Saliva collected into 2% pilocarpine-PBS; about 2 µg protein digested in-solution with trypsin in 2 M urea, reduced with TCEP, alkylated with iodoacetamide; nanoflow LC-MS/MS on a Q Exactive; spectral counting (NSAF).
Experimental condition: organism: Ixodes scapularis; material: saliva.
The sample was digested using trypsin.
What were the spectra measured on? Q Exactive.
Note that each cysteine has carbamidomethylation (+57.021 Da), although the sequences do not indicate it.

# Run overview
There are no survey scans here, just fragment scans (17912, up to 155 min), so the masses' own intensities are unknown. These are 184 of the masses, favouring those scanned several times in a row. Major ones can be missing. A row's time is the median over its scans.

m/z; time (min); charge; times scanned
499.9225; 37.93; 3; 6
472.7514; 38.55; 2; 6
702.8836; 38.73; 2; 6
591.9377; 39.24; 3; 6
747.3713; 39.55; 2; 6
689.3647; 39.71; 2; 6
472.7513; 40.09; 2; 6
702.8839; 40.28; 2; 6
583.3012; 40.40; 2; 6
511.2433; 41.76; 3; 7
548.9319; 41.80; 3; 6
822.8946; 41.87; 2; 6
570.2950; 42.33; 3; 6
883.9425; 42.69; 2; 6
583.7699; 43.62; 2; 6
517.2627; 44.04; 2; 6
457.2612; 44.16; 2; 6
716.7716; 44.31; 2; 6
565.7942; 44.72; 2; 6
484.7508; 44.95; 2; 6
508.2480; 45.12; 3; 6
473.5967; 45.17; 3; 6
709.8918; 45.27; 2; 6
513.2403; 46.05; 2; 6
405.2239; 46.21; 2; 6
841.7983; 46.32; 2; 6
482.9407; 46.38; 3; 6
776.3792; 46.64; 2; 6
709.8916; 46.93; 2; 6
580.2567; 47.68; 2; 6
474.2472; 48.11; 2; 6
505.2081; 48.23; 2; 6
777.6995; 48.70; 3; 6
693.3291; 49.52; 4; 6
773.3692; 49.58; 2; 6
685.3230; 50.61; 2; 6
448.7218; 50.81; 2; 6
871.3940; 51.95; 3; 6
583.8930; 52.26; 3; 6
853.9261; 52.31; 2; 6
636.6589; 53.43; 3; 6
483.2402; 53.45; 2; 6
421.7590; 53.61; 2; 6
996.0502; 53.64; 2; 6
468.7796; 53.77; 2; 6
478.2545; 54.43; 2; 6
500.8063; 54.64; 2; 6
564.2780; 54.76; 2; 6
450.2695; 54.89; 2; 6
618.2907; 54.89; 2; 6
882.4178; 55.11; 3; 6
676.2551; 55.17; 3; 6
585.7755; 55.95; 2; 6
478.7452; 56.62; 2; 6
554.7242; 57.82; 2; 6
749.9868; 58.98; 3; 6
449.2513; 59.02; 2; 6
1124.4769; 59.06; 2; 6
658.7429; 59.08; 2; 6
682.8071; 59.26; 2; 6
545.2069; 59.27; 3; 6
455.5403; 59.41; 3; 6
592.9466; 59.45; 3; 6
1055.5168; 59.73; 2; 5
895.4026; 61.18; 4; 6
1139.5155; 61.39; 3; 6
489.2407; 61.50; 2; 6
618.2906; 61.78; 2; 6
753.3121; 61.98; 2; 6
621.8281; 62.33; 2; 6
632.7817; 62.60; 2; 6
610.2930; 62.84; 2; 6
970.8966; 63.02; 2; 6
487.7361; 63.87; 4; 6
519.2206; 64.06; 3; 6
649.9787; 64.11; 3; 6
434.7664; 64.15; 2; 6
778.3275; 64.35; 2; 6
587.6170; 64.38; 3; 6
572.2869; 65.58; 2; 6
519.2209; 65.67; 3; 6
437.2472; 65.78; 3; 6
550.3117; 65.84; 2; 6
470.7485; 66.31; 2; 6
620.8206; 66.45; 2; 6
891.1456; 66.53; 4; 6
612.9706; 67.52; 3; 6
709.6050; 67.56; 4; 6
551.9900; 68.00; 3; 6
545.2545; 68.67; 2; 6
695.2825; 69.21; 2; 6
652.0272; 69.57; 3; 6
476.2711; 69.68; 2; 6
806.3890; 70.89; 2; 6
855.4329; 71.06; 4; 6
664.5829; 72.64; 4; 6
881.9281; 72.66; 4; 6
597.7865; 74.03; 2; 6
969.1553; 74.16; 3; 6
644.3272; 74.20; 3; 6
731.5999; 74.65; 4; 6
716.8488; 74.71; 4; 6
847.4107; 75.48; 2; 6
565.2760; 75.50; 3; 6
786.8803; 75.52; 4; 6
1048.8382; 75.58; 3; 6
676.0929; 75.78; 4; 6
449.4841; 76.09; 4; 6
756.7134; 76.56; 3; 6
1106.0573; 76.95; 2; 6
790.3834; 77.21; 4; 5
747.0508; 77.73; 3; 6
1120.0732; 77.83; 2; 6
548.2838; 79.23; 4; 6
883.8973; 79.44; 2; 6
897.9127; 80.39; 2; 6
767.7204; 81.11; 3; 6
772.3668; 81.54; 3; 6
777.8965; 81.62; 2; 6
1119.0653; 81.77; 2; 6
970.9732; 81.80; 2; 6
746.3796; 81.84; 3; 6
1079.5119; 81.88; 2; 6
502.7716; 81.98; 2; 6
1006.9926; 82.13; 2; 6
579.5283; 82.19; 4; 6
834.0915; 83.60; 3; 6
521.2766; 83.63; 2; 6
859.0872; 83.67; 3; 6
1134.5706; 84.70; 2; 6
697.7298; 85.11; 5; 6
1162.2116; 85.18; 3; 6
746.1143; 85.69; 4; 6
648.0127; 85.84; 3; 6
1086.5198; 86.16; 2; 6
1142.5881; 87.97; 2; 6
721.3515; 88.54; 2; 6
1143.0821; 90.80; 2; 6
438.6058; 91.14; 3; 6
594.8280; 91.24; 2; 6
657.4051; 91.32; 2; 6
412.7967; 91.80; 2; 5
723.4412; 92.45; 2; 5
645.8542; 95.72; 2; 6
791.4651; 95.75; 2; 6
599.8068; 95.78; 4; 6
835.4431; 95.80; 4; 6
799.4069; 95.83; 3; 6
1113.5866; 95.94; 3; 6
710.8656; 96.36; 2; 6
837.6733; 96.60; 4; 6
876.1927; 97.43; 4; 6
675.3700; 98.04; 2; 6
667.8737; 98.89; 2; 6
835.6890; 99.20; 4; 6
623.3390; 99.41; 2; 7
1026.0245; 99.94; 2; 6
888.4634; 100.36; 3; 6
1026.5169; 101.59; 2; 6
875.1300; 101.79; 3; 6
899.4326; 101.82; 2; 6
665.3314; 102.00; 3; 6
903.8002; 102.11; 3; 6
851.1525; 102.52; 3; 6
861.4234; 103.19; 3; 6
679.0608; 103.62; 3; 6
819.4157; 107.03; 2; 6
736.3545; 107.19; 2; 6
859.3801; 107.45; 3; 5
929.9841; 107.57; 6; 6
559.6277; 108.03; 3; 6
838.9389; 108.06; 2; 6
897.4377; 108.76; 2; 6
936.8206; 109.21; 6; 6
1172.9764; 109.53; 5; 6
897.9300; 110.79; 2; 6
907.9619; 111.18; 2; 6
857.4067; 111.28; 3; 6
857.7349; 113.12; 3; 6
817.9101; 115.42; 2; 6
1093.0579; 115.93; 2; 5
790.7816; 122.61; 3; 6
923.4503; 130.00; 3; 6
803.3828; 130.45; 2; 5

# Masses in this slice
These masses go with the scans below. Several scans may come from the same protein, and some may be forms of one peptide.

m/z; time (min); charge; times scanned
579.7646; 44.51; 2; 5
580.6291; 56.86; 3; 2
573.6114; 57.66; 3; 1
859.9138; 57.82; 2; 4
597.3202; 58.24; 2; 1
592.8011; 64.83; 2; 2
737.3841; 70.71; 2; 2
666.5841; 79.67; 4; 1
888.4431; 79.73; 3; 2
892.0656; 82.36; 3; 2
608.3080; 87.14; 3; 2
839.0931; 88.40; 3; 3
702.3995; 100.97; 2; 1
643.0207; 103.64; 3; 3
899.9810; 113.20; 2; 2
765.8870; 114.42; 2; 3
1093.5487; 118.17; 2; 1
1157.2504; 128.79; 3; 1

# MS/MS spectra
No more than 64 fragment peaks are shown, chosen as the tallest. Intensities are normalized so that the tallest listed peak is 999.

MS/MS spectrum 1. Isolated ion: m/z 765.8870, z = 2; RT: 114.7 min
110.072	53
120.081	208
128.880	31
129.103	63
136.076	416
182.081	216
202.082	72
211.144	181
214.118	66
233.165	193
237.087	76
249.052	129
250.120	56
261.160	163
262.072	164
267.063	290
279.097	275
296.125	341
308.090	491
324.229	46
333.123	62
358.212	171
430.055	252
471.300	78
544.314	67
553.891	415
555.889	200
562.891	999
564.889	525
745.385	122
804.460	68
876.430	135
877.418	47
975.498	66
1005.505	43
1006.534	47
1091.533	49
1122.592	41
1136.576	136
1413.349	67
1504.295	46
Best hit: IFPLLGYSNMVNY, very strong, 99%
Protein: a variant or close relative of Putative vitellogenin-2 (A0A4D5RG15)
Labelled peaks: F immonium at 120.081, Y immonium at 136.076, y1 at 182.081, a2 at 233.165, b2 at 261.160, y2-NH3 at 279.097, y2 at 296.125, int(PLL) at 324.229, int(SNM) at 333.123, b3 at 358.212, b4 at 471.300, int(PLLGY) at 544.314, b7 at 804.460, b10 at 1136.576

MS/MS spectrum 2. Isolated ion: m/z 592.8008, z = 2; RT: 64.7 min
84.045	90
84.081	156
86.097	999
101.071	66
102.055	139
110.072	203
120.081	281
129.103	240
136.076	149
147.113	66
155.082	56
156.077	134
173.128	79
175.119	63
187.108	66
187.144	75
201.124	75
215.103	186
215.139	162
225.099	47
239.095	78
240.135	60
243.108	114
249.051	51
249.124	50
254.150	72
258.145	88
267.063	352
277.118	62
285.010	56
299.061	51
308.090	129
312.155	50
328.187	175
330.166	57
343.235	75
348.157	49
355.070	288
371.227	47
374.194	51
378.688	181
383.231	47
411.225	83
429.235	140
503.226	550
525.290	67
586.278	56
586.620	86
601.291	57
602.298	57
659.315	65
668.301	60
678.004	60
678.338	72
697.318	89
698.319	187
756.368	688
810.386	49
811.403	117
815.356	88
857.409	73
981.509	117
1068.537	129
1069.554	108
Best hit: VDLTPGVPYSH, very strong, 99%
Protein: a variant or close relative of Putative vitellogenin-2 (A0A4D5RG15)
Labelled peaks: L/I immonium at 86.097, H immonium at 110.072, Y immonium at 136.076, int(PG) at 155.082, y1 at 156.077, a2 at 187.108, int(LT-CO) at 187.144, b2 at 215.103, int(LT) at 215.139, y2-H2O at 225.099, y2 at 243.108, int(PGV) at 254.150, int(DLT-H2O) at 312.155, b3 at 328.187, int(DLT) at 330.166, int(PYS) at 348.157, y7++ at 378.688, b4-H2O at 411.225, b4 at 429.235, y4 at 503.226, y5 at 602.298, y6 at 659.315, y7 at 756.368, y8 at 857.409

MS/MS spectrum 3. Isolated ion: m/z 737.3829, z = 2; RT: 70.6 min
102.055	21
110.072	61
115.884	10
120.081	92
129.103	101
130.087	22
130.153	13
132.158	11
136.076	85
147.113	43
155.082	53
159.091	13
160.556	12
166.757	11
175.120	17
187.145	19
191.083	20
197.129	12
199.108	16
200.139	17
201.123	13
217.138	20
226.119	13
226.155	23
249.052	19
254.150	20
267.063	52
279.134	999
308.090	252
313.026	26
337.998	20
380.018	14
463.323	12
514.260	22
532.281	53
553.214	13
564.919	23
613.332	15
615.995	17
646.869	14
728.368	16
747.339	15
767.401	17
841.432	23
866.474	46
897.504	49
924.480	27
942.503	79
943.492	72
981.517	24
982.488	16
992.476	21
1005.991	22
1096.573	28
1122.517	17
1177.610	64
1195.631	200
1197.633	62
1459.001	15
Best hit: VDGNKVDLTPGVPY, very strong, 99%
Protein: a variant or close relative of Putative vitellogenin-2 (A0A4D5RG15)
Labelled peaks: Y immonium at 136.076, int(PG) at 155.082, int(VP) at 197.129, int(TP) at 199.108, int(PGV) at 254.150, y2 at 279.134, b5 at 514.260, y5 at 532.281, b6 at 613.332, b7 at 728.368, b8 at 841.432, b9-H2O at 924.480, b9 at 942.503, b11 at 1096.573, b12-H2O at 1177.610, b12 at 1195.631

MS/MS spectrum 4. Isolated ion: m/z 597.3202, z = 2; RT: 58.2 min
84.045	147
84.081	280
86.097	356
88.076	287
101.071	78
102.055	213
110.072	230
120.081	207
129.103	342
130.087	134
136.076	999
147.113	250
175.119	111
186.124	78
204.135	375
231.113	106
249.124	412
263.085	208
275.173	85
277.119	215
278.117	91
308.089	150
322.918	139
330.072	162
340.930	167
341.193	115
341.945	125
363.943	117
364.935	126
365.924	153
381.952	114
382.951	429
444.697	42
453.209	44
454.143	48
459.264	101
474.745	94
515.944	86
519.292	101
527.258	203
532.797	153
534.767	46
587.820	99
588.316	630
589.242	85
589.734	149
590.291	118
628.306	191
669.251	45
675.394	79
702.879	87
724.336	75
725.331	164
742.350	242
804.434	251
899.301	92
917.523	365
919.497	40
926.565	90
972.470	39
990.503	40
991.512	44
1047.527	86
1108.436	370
Best hit: Q(deam)FIERPFAGK, very strong, 99%
Protein: a variant or close relative of Putative vitellogenin-2 (A0A4D5RG15)
Labelled peaks: E-H2O immonium at 84.045, K-NH3 immonium at 84.081, L/I immonium at 86.097, a1 at 102.055, F immonium at 120.081, y1-H2O at 129.103, y1-NH3 at 130.087, y1 at 147.113, y2-H2O at 186.124, y2 at 204.135, a2 at 249.124, y3 at 275.173, b2 at 277.119, y8++ at 459.264, y5 at 519.292, y9++ at 532.797, precursor-H2O++ at 588.316, y6 at 675.394, y7 at 804.434, y8 at 917.523, b8 at 990.503, b8 isotope at 991.512, b9 at 1047.527

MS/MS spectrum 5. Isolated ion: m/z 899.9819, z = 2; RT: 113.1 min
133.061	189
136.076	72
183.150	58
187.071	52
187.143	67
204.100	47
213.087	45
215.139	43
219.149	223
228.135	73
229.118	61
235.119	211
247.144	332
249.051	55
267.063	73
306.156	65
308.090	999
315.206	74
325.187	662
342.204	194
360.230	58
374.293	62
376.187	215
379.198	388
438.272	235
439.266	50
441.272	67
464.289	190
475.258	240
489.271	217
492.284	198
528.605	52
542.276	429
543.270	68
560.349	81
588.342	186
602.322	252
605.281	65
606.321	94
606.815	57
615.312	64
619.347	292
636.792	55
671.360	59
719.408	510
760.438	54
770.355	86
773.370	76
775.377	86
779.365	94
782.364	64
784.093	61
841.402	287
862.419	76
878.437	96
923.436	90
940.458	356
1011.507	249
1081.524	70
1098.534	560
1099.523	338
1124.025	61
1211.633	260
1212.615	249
Best hit: VFLDLLSAVANNPHAAF, very strong, 99%
Protein: a variant or close relative of Putative vitellogenin-2 (A0A4D5RG15)
Labelled peaks: a2 at 219.149, b2 at 247.144, int(PHA) at 306.156, int(LDL) at 342.204, b3 at 360.230, int(FLD) at 376.187, b4 at 475.258, int(FLDL) at 489.271, y5 at 542.276, a5 at 560.349, b5 at 588.342, y12++ at 606.321, y7 at 770.355, y8 at 841.402, y9-NH3 at 923.436, y9 at 940.458, y10 at 1011.507, y11-NH3 at 1081.524, y11 at 1098.534, y12 at 1211.633

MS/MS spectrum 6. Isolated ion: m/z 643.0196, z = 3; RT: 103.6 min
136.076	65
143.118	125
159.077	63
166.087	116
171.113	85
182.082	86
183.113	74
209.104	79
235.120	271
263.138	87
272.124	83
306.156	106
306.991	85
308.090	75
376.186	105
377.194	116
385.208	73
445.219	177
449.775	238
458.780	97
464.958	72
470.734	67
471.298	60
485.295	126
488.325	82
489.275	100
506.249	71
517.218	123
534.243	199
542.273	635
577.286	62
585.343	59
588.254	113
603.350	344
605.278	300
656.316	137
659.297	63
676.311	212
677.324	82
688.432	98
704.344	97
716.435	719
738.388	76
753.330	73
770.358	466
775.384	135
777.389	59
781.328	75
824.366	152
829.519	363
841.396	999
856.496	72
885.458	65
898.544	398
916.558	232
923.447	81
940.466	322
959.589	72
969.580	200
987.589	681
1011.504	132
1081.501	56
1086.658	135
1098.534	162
Relative to scan 5, this peptide measures about 128.09 Da heavier. Recurring here: scan 5's y5, y7, y8, y9, y10 and y11. Moved by the same mass: scan 5's b3 to 488.325 (b4 here), b4 to 603.350 (b5 here), b5 to 716.435 (b6 here).
Best hit: KVFLDLLSAVANNPHAAF, very strong, 99%
Protein: a variant or close relative of Putative vitellogenin-2 (A0A4D5RG15)
Labelled peaks: int(AV-CO) at 143.118, int(SA) at 159.077, y1 at 166.087, int(AV) at 171.113, int(HA) at 209.104, int(PH) at 235.120, int(PHA) at 306.156, int(FLD) at 376.186, int(PHAA) at 377.194, y4 at 445.219, b8-H2O++ at 449.775, b8++ at 458.780, y9++ at 470.734, b4-NH3 at 471.298, b9-H2O++ at 485.295, b4 at 488.325, int(FLDL) at 489.275, y10++ at 506.249, y5 at 542.273, b5-H2O at 585.343, b5 at 603.350, y6 at 656.316, b6 at 716.435, y7-NH3 at 753.330, y7 at 770.358, y8-NH3 at 824.366, b7 at 829.519, y8 at 841.396, b8-H2O at 898.544, b8 at 916.558, y9 at 940.466, a9 at 959.589, b9-H2O at 969.580, b9 at 987.589, y10 at 1011.504, y11-NH3 at 1081.501, b10 at 1086.658, y11 at 1098.534

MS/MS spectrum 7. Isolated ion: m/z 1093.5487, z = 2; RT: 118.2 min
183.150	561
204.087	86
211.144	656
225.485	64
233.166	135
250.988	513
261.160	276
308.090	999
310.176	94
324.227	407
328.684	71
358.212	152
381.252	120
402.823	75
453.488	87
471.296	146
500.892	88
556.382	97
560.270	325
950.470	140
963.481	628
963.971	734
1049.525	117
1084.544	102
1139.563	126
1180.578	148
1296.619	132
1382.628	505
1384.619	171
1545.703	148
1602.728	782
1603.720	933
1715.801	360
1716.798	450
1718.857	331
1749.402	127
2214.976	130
Against scan 1, this peptide measures about 655.32 Da heavier. The peaks in common include scan 1's b2, b3 and b4.
Best hit: IFPLLGYSN(deam)MVNYISYYK, very strong, 98%
Protein: a variant or close relative of Putative vitellogenin-2 (A0A4D5RG15)
Labelled peaks: a2 at 233.166, b2 at 261.160, y2 at 310.176, int(PLL) at 324.227, b3 at 358.212, int(PLLG) at 381.252, b4 at 471.296, y4 at 560.270, y7 at 950.470, y16++ at 963.481, y8 at 1049.525, precursor-H2O++ at 1084.544, y9 at 1180.578, y11 at 1382.628, y12 at 1545.703, y13 at 1602.728, y13 isotope at 1603.720, y14 at 1715.801, y14 isotope at 1716.798

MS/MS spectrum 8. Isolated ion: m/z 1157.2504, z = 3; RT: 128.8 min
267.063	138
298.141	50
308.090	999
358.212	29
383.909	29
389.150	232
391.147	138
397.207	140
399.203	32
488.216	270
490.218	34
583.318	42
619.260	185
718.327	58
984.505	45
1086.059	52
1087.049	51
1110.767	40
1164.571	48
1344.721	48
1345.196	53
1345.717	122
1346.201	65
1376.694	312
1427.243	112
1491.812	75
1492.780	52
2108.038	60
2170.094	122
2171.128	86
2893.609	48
Best hit: DICVMVPSELGVPVFYHILQVEYM(ox)YINPK, strong, 90%
Protein: a variant or close relative of Putative vitellogenin-2 (A0A4D5RG15)
Labelled peaks: y3 at 358.212, b3 at 389.150, int(CVM) at 391.147, b4 at 488.216, int(CVMV) at 490.218, b5 at 619.260, b6 at 718.327, b23++ at 1345.196, y23++ at 1376.694, b19 at 2170.094

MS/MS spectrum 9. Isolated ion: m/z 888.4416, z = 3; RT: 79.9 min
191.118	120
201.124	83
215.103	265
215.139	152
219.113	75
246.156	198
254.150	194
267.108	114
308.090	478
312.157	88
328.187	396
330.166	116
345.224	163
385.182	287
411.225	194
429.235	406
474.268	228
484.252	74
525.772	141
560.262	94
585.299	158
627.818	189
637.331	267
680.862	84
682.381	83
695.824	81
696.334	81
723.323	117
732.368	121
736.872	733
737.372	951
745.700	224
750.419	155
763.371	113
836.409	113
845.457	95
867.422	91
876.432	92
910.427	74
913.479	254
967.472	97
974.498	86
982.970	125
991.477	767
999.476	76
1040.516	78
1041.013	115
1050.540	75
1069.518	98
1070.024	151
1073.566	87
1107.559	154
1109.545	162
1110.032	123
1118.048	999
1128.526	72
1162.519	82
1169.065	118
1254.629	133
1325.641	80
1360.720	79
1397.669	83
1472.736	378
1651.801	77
Against scan 2, the neutral mass is about 1478.72 Da heavier. Shared peaks include that scan's b2, b3 and b4. Moved by the same mass, divided by the ion's charge: that scan's y7++ to 1118.048 (y20++ here).
Best hit: VDLTPGVPYSHTAHDVELFTVTQH, very strong, 99%
Protein: a variant or close relative of Putative vitellogenin-2 (A0A4D5RG15)
Labelled peaks: int(TV) at 201.124, b2 at 215.103, int(LT) at 215.139, int(PGV) at 254.150, y2-NH3 at 267.108, int(DLT-H2O) at 312.157, b3 at 328.187, int(DLT) at 330.166, y3 at 385.182, b4-H2O at 411.225, b4 at 429.235, y4 at 484.252, y5 at 585.299, b7 at 682.381, y6 at 732.368, b16-H2O++ at 836.409, y7 at 845.457, y8 at 974.498, y17-NH3++ at 982.970, y17++ at 991.477, y18++ at 1041.013, y19++ at 1069.518, y19++ isotope at 1070.024, y9 at 1073.566, y20-NH3++ at 1109.545, y20++ at 1118.048, b23++ at 1254.629, y11 at 1325.641

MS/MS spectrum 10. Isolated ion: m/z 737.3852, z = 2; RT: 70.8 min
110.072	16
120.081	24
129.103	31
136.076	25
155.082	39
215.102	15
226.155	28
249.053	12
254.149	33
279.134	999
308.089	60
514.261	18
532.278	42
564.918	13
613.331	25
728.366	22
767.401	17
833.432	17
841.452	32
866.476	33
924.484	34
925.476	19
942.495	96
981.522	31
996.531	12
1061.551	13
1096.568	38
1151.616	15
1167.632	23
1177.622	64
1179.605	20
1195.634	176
The same precursor as scan 3 and at about the same time. Recurring here: that scan's b6, b7, b8, b9, b11, b12, y2 and y5.
Best hit: VDGNKVDLTPGVPY, very strong, 99%
Protein: a variant or close relative of Putative vitellogenin-2 (A0A4D5RG15)
Labelled peaks: Y immonium at 136.076, int(PG) at 155.082, b2 at 215.102, int(PGV) at 254.149, y2 at 279.134, b5 at 514.261, y5 at 532.278, b6 at 613.331, b7 at 728.366, b8 at 841.452, b9-H2O at 924.484, b9-NH3 at 925.476, b9 at 942.495, b11 at 1096.568, a12 at 1167.632, b12-H2O at 1177.622, b12 at 1195.634

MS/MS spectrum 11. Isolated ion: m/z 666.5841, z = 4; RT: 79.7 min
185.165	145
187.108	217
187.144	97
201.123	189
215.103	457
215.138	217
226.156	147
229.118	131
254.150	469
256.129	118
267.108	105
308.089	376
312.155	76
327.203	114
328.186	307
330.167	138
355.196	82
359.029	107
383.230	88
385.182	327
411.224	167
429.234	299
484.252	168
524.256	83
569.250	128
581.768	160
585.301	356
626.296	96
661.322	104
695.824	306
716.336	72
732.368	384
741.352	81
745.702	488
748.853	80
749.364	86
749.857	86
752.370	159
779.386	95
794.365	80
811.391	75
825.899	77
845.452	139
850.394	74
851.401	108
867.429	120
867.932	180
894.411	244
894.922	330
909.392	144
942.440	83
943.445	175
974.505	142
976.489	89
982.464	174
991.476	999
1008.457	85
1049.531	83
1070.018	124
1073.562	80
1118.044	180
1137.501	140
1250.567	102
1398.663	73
Same neutral mass as scan 9, at another charge and at about the same time. Recurring here: scan 9's y4, y5, y6, y7, y8, y9, y17++ and y20++.
Best hit: VDLTPGVPYSHTAHDVELFTVTQH, very strong, 99%
Protein: a variant or close relative of Putative vitellogenin-2 (A0A4D5RG15)
Labelled peaks: a2 at 187.108, int(LT-CO) at 187.144, int(TV) at 201.123, b2 at 215.103, int(LT) at 215.138, int(DL) at 229.118, int(PGV) at 254.150, int(TPG) at 256.129, y2-NH3 at 267.108, int(DLT-H2O) at 312.155, b3 at 328.186, int(DLT) at 330.167, int(TPGV) at 355.196, y3 at 385.182, b4-H2O at 411.224, b4 at 429.234, y4 at 484.252, y5 at 585.301, y17+++ at 661.322, y6 at 732.368, y20+++ at 745.702, y13++ at 749.364, y21+++ at 779.386, y7 at 845.452, y8 at 974.505, y17-H2O++ at 982.464, y17++ at 991.476, y9 at 1073.562, y20++ at 1118.044

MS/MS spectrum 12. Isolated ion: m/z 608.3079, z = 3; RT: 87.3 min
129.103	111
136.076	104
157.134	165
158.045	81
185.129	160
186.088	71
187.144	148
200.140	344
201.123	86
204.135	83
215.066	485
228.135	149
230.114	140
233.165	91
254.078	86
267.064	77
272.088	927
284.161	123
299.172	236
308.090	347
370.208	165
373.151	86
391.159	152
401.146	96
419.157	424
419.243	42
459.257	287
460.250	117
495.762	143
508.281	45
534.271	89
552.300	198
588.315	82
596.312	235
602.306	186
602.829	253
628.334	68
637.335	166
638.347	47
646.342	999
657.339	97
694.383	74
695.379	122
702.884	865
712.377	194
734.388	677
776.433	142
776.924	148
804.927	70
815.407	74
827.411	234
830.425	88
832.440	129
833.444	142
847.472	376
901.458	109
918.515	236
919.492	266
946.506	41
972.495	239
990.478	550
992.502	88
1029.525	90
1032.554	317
Best hit: (fo)-EGGFLSTLASHVHGPTGK, strong, 90%
Protein: a variant or close relative of Putative vitellogenin-2 (A0A4D5RG15)
Labelled peaks: y1-H2O at 129.103, int(LA-CO) at 157.134, b1 at 158.045, int(LA) at 185.129, int(LS) at 201.123, y2 at 204.135, b2 at 215.066, b3-H2O at 254.078, b3 at 272.088, a4 at 391.159, b4-H2O at 401.146, b4 at 419.157, y5 at 459.257, y9++ at 460.250, y10++ at 495.762, y11++ at 552.300, y6 at 596.312, precursor-H2O+++ at 602.306, y12++ at 602.829, y13-H2O++ at 637.335, y13++ at 646.342, y14-NH3++ at 694.383, y7 at 695.379, y14++ at 702.884, y15++ at 776.433, y16++ at 804.927, b8-H2O at 815.407, y8 at 832.440, y17++ at 833.444, y9-H2O at 901.458, y9 at 919.492, y10-H2O at 972.495

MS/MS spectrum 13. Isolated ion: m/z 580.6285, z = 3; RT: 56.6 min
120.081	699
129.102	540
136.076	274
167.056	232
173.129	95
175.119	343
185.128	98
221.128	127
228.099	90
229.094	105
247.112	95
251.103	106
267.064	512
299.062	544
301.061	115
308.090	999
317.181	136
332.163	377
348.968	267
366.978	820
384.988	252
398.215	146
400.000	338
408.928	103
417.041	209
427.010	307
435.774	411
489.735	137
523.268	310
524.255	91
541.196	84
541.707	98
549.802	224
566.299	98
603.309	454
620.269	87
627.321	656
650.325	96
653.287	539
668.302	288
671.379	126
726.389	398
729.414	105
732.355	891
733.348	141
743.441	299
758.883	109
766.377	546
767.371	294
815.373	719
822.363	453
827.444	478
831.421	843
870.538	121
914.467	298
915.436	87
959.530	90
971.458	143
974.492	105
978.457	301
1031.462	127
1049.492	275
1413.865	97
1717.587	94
Best hit: TAHDVELFTVTQHNK, very strong, 99%
Protein: a variant or close relative of Putative vitellogenin-2 (A0A4D5RG15)
Labelled peaks: F immonium at 120.081, y1-H2O at 129.102, y3 at 398.215, y13+++ at 523.268, b5 at 524.255, y5 at 627.321, b6 at 653.287, y6 at 726.389, b7 at 766.377, y7 at 827.444, y8 at 974.492

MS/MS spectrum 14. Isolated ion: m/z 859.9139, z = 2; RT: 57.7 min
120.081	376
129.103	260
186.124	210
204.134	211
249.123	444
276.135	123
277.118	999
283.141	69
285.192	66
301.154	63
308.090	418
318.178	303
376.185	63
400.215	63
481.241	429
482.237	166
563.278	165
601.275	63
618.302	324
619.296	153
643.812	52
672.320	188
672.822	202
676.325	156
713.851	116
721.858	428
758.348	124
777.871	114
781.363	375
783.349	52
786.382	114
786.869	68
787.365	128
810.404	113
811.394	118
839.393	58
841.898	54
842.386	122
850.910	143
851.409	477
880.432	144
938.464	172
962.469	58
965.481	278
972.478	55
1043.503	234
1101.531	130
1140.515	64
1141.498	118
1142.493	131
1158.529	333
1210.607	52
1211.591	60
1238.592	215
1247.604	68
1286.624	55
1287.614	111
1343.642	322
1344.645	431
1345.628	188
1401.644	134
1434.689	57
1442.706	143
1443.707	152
Best hit: FEVGKDYVYHYNGK, very strong, 99%
Protein: Putative vitellogenin-2 (A0A4D5RG15)
Labelled peaks: F immonium at 120.081, y1-H2O at 129.103, y2-H2O at 186.124, y2 at 204.134, a2 at 249.123, b2 at 277.118, int(VGK) at 285.192, y3-NH3 at 301.154, y3 at 318.178, b3 at 376.185, y4 at 481.241, y5-NH3 at 601.275, y5 at 618.302, y10++ at 643.812, y11++ at 672.320, y11++ isotope at 672.822, b6 at 676.325, y12++ at 721.858, b12++ at 758.348, y13-NH3++ at 777.871, y6 at 781.363, y13++ at 786.382, b13++ at 786.869, b13++ isotope at 787.365, a7 at 811.394, b7 at 839.393, precursor-H2O++ at 850.910, precursor-NH3++ at 851.409, y7 at 880.432, b8 at 938.464, y8 at 1043.503, b9 at 1101.531, y9-H2O at 1140.515, y9-NH3 at 1141.498, y9-NH3 isotope at 1142.493, y9 at 1158.529, b10 at 1238.592, y10 at 1286.624, y11 at 1343.642, y11 isotope at 1344.645, b11 at 1401.644, y12 at 1442.706, y12 isotope at 1443.707

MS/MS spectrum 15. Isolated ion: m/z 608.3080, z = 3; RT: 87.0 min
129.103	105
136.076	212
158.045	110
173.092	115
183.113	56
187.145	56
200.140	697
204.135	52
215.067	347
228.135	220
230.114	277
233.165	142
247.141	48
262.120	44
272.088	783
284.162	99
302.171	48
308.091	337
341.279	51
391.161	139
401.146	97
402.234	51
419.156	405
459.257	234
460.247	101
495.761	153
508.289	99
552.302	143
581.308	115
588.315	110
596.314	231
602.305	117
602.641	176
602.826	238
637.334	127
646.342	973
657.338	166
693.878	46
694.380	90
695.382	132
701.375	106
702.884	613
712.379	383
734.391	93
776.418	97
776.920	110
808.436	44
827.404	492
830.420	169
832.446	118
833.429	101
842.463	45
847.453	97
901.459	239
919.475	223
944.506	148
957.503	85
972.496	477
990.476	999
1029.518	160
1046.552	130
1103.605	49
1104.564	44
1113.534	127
The same precursor as scan 12 and at about the same time. The peaks in common include that scan's y9++, y10++, y11++, y12++, y13++, y14++, y15++ and y17++.
Best hit: (fo)-EGGFLSTLASHVHGPTGK, strong, 90%
Protein: a variant or close relative of Putative vitellogenin-2 (A0A4D5RG15)
Labelled peaks: y1-H2O at 129.103, b1 at 158.045, y2 at 204.135, b2 at 215.067, int(GGF) at 262.120, b3 at 272.088, int(LST-H2O) at 284.162, int(LST) at 302.171, a4 at 391.161, b4-H2O at 401.146, y4 at 402.234, b4 at 419.156, y5 at 459.257, y9++ at 460.247, y10++ at 495.761, y11++ at 552.302, y6 at 596.314, precursor-H2O+++ at 602.305, precursor-NH3+++ at 602.641, y12++ at 602.826, y13-H2O++ at 637.334, y13++ at 646.342, y14-H2O++ at 693.878, y14-NH3++ at 694.380, y7 at 695.382, y14++ at 702.884, y15++ at 776.418, y15++ isotope at 776.920, y8 at 832.446, y17++ at 833.429, y9-H2O at 901.459, y9 at 919.475, y10-H2O at 972.496, y11 at 1103.605

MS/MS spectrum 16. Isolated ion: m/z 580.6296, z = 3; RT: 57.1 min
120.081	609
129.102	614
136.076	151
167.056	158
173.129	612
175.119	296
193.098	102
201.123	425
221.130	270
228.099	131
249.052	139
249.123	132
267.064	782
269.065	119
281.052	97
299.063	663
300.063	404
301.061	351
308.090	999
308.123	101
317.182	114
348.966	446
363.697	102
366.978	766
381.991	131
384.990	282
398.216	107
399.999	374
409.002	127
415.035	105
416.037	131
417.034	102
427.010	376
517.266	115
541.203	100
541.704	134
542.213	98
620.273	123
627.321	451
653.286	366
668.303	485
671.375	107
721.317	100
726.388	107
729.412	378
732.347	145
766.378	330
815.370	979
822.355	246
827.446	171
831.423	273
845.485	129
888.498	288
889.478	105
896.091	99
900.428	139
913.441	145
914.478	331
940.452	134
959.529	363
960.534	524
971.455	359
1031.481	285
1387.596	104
The same precursor as scan 13 and at about the same time. The peaks in common include scan 13's b6, b7, y3, y5, y6 and y7.
Best hit: TAHDVELFTVTQHNK, strong, 90%
Protein: a variant or close relative of Putative vitellogenin-2 (A0A4D5RG15)
Labelled peaks: F immonium at 120.081, y1-H2O at 129.102, y6++ at 363.697, y3 at 398.216, y5 at 627.321, b6 at 653.286, y6 at 726.388, b7 at 766.378, y7 at 827.446, b8 at 913.441

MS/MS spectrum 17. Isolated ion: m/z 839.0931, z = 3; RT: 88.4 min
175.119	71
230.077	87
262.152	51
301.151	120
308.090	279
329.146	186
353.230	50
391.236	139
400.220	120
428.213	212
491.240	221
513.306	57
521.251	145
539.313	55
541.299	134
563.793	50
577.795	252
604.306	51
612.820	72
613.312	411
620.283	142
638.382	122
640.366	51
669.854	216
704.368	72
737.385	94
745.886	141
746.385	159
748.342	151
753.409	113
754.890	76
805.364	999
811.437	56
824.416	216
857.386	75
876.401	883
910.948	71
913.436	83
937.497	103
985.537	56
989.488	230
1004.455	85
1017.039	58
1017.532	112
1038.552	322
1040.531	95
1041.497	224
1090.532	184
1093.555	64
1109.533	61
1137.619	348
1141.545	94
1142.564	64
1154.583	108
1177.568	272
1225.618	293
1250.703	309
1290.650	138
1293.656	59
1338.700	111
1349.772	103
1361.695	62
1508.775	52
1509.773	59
Best hit: RPVWVN(deam)CQLALSTLAGQEGCVR, very strong, 99%
Protein: a variant or close relative of Putative vitellogenin-2 (A0A4D5RG15)
Labelled peaks: y1 at 175.119, b3 at 353.230, y4 at 491.240, b8++ at 521.251, b4 at 539.313, b9++ at 577.795, b10-H2O++ at 604.306, b10++ at 613.312, y5 at 620.283, b5 at 638.382, b11++ at 669.854, b12-H2O++ at 704.368, y6 at 748.342, b6 at 753.409, b13-H2O++ at 754.890, y7 at 805.364, b14-H2O++ at 811.437, y8 at 876.401, b7 at 913.436, y9 at 989.488, b8 at 1041.497, y10 at 1090.532, b9 at 1154.583, y11 at 1177.568, b10 at 1225.618, y12 at 1290.650, b11 at 1338.700, y13 at 1361.695, b13-H2O at 1508.775, b13-H2O isotope at 1509.773

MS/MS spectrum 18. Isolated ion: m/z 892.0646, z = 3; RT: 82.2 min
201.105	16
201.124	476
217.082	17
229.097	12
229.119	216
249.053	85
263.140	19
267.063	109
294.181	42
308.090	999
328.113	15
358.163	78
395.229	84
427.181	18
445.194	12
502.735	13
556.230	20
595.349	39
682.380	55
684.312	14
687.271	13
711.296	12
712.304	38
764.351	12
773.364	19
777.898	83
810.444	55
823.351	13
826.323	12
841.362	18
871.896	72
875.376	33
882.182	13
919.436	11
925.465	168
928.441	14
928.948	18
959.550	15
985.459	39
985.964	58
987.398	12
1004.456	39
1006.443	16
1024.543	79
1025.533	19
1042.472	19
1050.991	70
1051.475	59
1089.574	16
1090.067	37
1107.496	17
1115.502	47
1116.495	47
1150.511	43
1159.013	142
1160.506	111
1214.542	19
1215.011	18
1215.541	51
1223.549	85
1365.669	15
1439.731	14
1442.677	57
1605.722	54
Best hit: DMESQLN(deam)LHYGSNCVDQSSITFK, weak, 50% / DMESQ(deam)LNLHYGSNCVDQSSITFK, very weak, 35% / something else, very weak, 15%
Too few site-determining ions to place the modification firmly.
Protein: a variant or close relative of Putative vitellogenin-2 (A0A4D5RG15)
Labelled peaks under the best match: y2 at 294.181, y3 at 395.229, y5 at 595.349, y6 at 682.380, y12-H2O++ at 684.312, b6-NH3 at 687.271, y7 at 810.444, y15++ at 871.896, b15++ at 875.376, y16-H2O++ at 919.436, y8 at 925.465, y16++ at 928.441, y16++ isotope at 928.948, y17++ at 985.964, y9 at 1024.543, y21++ at 1214.542, y13 at 1442.677, y14 at 1605.722

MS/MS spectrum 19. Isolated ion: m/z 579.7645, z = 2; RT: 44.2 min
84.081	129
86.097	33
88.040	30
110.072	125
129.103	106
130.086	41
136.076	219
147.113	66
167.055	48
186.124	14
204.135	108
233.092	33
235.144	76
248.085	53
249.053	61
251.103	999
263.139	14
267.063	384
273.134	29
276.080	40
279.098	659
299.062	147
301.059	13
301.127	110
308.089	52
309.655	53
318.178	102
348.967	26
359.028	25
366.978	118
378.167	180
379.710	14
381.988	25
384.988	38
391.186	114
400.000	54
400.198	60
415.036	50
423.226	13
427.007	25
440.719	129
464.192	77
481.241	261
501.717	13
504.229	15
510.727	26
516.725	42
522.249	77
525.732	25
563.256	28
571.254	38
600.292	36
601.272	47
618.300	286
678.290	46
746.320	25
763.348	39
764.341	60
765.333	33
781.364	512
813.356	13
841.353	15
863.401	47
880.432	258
Compared with scan 14, this peptide measures about 560.30 Da lighter. The peaks in common include that scan's y2, y3, y4, y5, y6 and y7. Moved by the same mass: scan 14's b7 to 279.098 (b2 here), b8 to 378.167 (b3 here), b10 to 678.290 (b5 here), b11 to 841.353 (b6 here).
Best hit: DYVYHYNGK, very strong, 99%
Protein: Putative vitellogenin-2 (A0A4D5RG15)
Labelled peaks: K-NH3 immonium at 84.081, a1 at 88.040, H immonium at 110.072, y1-H2O at 129.103, y1-NH3 at 130.086, Y immonium at 136.076, y1 at 147.113, y2-H2O at 186.124, y2 at 204.135, int(YV-CO) at 235.144, a2 at 251.103, int(YV) at 263.139, int(YH-CO) at 273.134, b2 at 279.098, int(YH) at 301.127, y5++ at 309.655, y3 at 318.178, b3 at 378.167, y6++ at 391.186, int(VYH) at 400.198, y7++ at 440.719, int(YHY) at 464.192, y4 at 481.241, y8++ at 522.249, precursor-NH3++ at 571.254, y5-NH3 at 601.272, y5 at 618.300, b5 at 678.290, y6-NH3 at 764.341, y6 at 781.364, a6 at 813.356, b6 at 841.353, y7-NH3 at 863.401, y7 at 880.432

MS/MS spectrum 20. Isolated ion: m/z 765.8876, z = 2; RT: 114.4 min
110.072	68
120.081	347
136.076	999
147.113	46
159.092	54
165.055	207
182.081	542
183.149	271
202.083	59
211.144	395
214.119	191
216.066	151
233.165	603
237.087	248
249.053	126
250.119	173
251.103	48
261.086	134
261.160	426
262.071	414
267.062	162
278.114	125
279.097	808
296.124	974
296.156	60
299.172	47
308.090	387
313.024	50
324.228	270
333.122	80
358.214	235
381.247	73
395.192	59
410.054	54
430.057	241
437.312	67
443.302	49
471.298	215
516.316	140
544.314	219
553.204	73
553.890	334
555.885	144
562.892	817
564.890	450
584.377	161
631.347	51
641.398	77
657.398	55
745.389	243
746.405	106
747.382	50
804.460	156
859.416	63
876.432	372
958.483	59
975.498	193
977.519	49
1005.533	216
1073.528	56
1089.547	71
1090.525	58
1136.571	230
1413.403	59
The same precursor as scan 1 and at about the same time. The peaks in common include that scan's b2, b3, b4, b7, b10, y1 and y2.
Best hit: IFPLLGYSNMVNY, very strong, 99%
Protein: a variant or close relative of Putative vitellogenin-2 (A0A4D5RG15)
Labelled peaks: F immonium at 120.081, Y immonium at 136.076, y1 at 182.081, int(PL-CO) at 183.149, int(SN) at 202.083, int(PL) at 211.144, int(VN) at 214.119, a2 at 233.165, int(YS) at 251.103, b2 at 261.160, y2-H2O at 278.114, y2-NH3 at 279.097, y2 at 296.124, int(PLL) at 324.228, int(SNM) at 333.122, b3 at 358.214, int(PLLG) at 381.247, y3 at 395.192, a4 at 443.302, b4 at 471.298, int(PLLGY) at 544.314, b5 at 584.377, int(PLLGYS) at 631.347, b6 at 641.398, b7 at 804.460, b9 at 1005.533, b10 at 1136.571

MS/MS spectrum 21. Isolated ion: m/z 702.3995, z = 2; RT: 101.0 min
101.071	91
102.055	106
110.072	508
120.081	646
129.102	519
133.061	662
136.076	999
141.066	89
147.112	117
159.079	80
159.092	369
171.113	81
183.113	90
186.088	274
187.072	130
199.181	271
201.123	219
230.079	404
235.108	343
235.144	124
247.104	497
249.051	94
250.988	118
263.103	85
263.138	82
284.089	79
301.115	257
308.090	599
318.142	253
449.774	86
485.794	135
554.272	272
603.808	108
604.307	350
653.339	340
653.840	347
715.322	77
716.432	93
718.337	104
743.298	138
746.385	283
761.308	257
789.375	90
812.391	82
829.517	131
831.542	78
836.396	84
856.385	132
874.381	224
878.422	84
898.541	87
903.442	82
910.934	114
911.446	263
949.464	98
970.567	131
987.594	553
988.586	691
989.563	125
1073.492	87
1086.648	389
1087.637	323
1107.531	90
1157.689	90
Against scan 6, the neutral mass is about 523.25 Da lighter. The peaks in common include that scan's b6, b7, b9 and b10. Moved by the same mass: scan 6's y6 to 133.061 (y1 here), y7 to 247.104 (y2 here), y8 to 318.142 (y3 here).
Best hit: KVFLDLLSAVANN, very strong, 99%
Protein: a variant or close relative of Putative vitellogenin-2 (A0A4D5RG15)
Labelled peaks: F immonium at 120.081, y1 at 133.061, y2-NH3 at 230.079, y2 at 247.104, y3-NH3 at 301.115, y3 at 318.142, b8-H2O++ at 449.774, b6 at 716.432, b7 at 829.517, b8-H2O at 898.541, b9-NH3 at 970.567, b9 at 987.594, b10 at 1086.648, b11 at 1157.689

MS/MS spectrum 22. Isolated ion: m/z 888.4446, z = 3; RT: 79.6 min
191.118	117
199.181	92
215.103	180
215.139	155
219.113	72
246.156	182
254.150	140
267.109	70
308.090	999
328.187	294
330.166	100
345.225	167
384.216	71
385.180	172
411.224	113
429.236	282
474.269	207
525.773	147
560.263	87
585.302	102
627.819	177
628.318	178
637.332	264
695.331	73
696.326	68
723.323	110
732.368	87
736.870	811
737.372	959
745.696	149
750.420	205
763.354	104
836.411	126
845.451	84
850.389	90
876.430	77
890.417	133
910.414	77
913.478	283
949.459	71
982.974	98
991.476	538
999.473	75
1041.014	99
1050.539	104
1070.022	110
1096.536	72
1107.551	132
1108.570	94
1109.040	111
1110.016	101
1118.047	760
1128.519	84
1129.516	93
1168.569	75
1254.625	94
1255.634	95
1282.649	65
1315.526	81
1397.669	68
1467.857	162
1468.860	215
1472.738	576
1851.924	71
Same neutral mass as scan 11, in a different charge state and at about the same time. Shared peaks include scan 11's b3, b4, y3, y5, y6, y7, y17++ and y20++.
Best hit: VDLTPGVPYSHTAHDVELFTVTQH, strong, 90%
Protein: a variant or close relative of Putative vitellogenin-2 (A0A4D5RG15)
Labelled peaks: b2 at 215.103, int(PGV) at 254.150, y2-NH3 at 267.109, b3 at 328.187, int(DLT) at 330.166, y3 at 385.180, b4-H2O at 411.224, b4 at 429.236, y5 at 585.302, y6 at 732.368, b16-H2O++ at 836.411, y7 at 845.451, y17++ at 991.476, y18++ at 1041.014, y20-H2O++ at 1109.040, y20++ at 1118.047, y21++ at 1168.569, b23++ at 1254.625

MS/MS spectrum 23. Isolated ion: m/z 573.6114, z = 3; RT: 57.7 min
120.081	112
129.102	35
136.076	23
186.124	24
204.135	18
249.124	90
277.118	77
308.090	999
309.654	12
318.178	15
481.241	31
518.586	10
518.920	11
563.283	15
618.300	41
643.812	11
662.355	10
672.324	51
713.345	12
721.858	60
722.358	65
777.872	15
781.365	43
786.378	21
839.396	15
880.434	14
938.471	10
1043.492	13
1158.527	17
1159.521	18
Same neutral mass as scan 14, in a different charge state and at about the same time. The peaks in common include that scan's y6, y7, y8, y9, y10++, y11++, y12++ and y13++.
Best hit: FEVGKDYVYHYNGK, very strong, 99%
Protein: Putative vitellogenin-2 (A0A4D5RG15)
Labelled peaks: F immonium at 120.081, y1-H2O at 129.102, Y immonium at 136.076, y2-H2O at 186.124, y2 at 204.135, a2 at 249.124, b2 at 277.118, y5++ at 309.654, y3 at 318.178, y4 at 481.241, y5 at 618.300, y10++ at 643.812, y11++ at 672.324, y12-NH3++ at 713.345, y12++ at 721.858, y12++ isotope at 722.358, y13-NH3++ at 777.872, y6 at 781.365, y13++ at 786.378, b7 at 839.396, y7 at 880.434, b8 at 938.471, y8 at 1043.492, y9 at 1158.527, y9 isotope at 1159.521

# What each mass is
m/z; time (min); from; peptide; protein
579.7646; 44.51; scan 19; DYVYHYNGK; Putative vitellogenin-2 (A0A4D5RG15)
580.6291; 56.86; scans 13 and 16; TAHDVELFTVTQHNK; a variant or close relative of Putative vitellogenin-2 (A0A4D5RG15)
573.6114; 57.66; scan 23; FEVGKDYVYHYNGK; Putative vitellogenin-2 (A0A4D5RG15)
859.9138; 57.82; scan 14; FEVGKDYVYHYNGK; Putative vitellogenin-2 (A0A4D5RG15)
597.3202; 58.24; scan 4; Q(deam)FIERPFAGK; a variant or close relative of Putative vitellogenin-2 (A0A4D5RG15)
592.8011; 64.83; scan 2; VDLTPGVPYSH; a variant or close relative of Putative vitellogenin-2 (A0A4D5RG15)
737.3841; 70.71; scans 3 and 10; VDGNKVDLTPGVPY; a variant or close relative of Putative vitellogenin-2 (A0A4D5RG15)
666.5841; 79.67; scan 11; VDLTPGVPYSHTAHDVELFTVTQH; a variant or close relative of Putative vitellogenin-2 (A0A4D5RG15)
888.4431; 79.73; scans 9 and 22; VDLTPGVPYSHTAHDVELFTVTQH; a variant or close relative of Putative vitellogenin-2 (A0A4D5RG15)
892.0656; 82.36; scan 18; DMESQLN(deam)LHYGSNCVDQSSITFK (site uncertain); a variant or close relative of Putative vitellogenin-2 (A0A4D5RG15)
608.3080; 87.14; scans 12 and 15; (fo)-EGGFLSTLASHVHGPTGK; a variant or close relative of Putative vitellogenin-2 (A0A4D5RG15)
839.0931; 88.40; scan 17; RPVWVN(deam)CQLALSTLAGQEGCVR; a variant or close relative of Putative vitellogenin-2 (A0A4D5RG15)
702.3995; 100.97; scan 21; KVFLDLLSAVANN; a variant or close relative of Putative vitellogenin-2 (A0A4D5RG15)
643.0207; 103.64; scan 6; KVFLDLLSAVANNPHAAF; a variant or close relative of Putative vitellogenin-2 (A0A4D5RG15)
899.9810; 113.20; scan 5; VFLDLLSAVANNPHAAF; a variant or close relative of Putative vitellogenin-2 (A0A4D5RG15)
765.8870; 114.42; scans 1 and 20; IFPLLGYSNMVNY; a variant or close relative of Putative vitellogenin-2 (A0A4D5RG15)
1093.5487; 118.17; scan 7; IFPLLGYSN(deam)MVNYISYYK; a variant or close relative of Putative vitellogenin-2 (A0A4D5RG15)
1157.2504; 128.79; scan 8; DICVMVPSELGVPVFYHILQVEYM(ox)YINPK; a variant or close relative of Putative vitellogenin-2 (A0A4D5RG15)

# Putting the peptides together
- Scans 1, 2, 3, 4, 5, 6, 7, 8, 9, 10, 11, 12, 13, 14, 15, 16, 17, 18, 19, 20, 21, 22 and 23: 16 peptides of Putative vitellogenin-2 (A0A4D5RG15) or of its close relatives.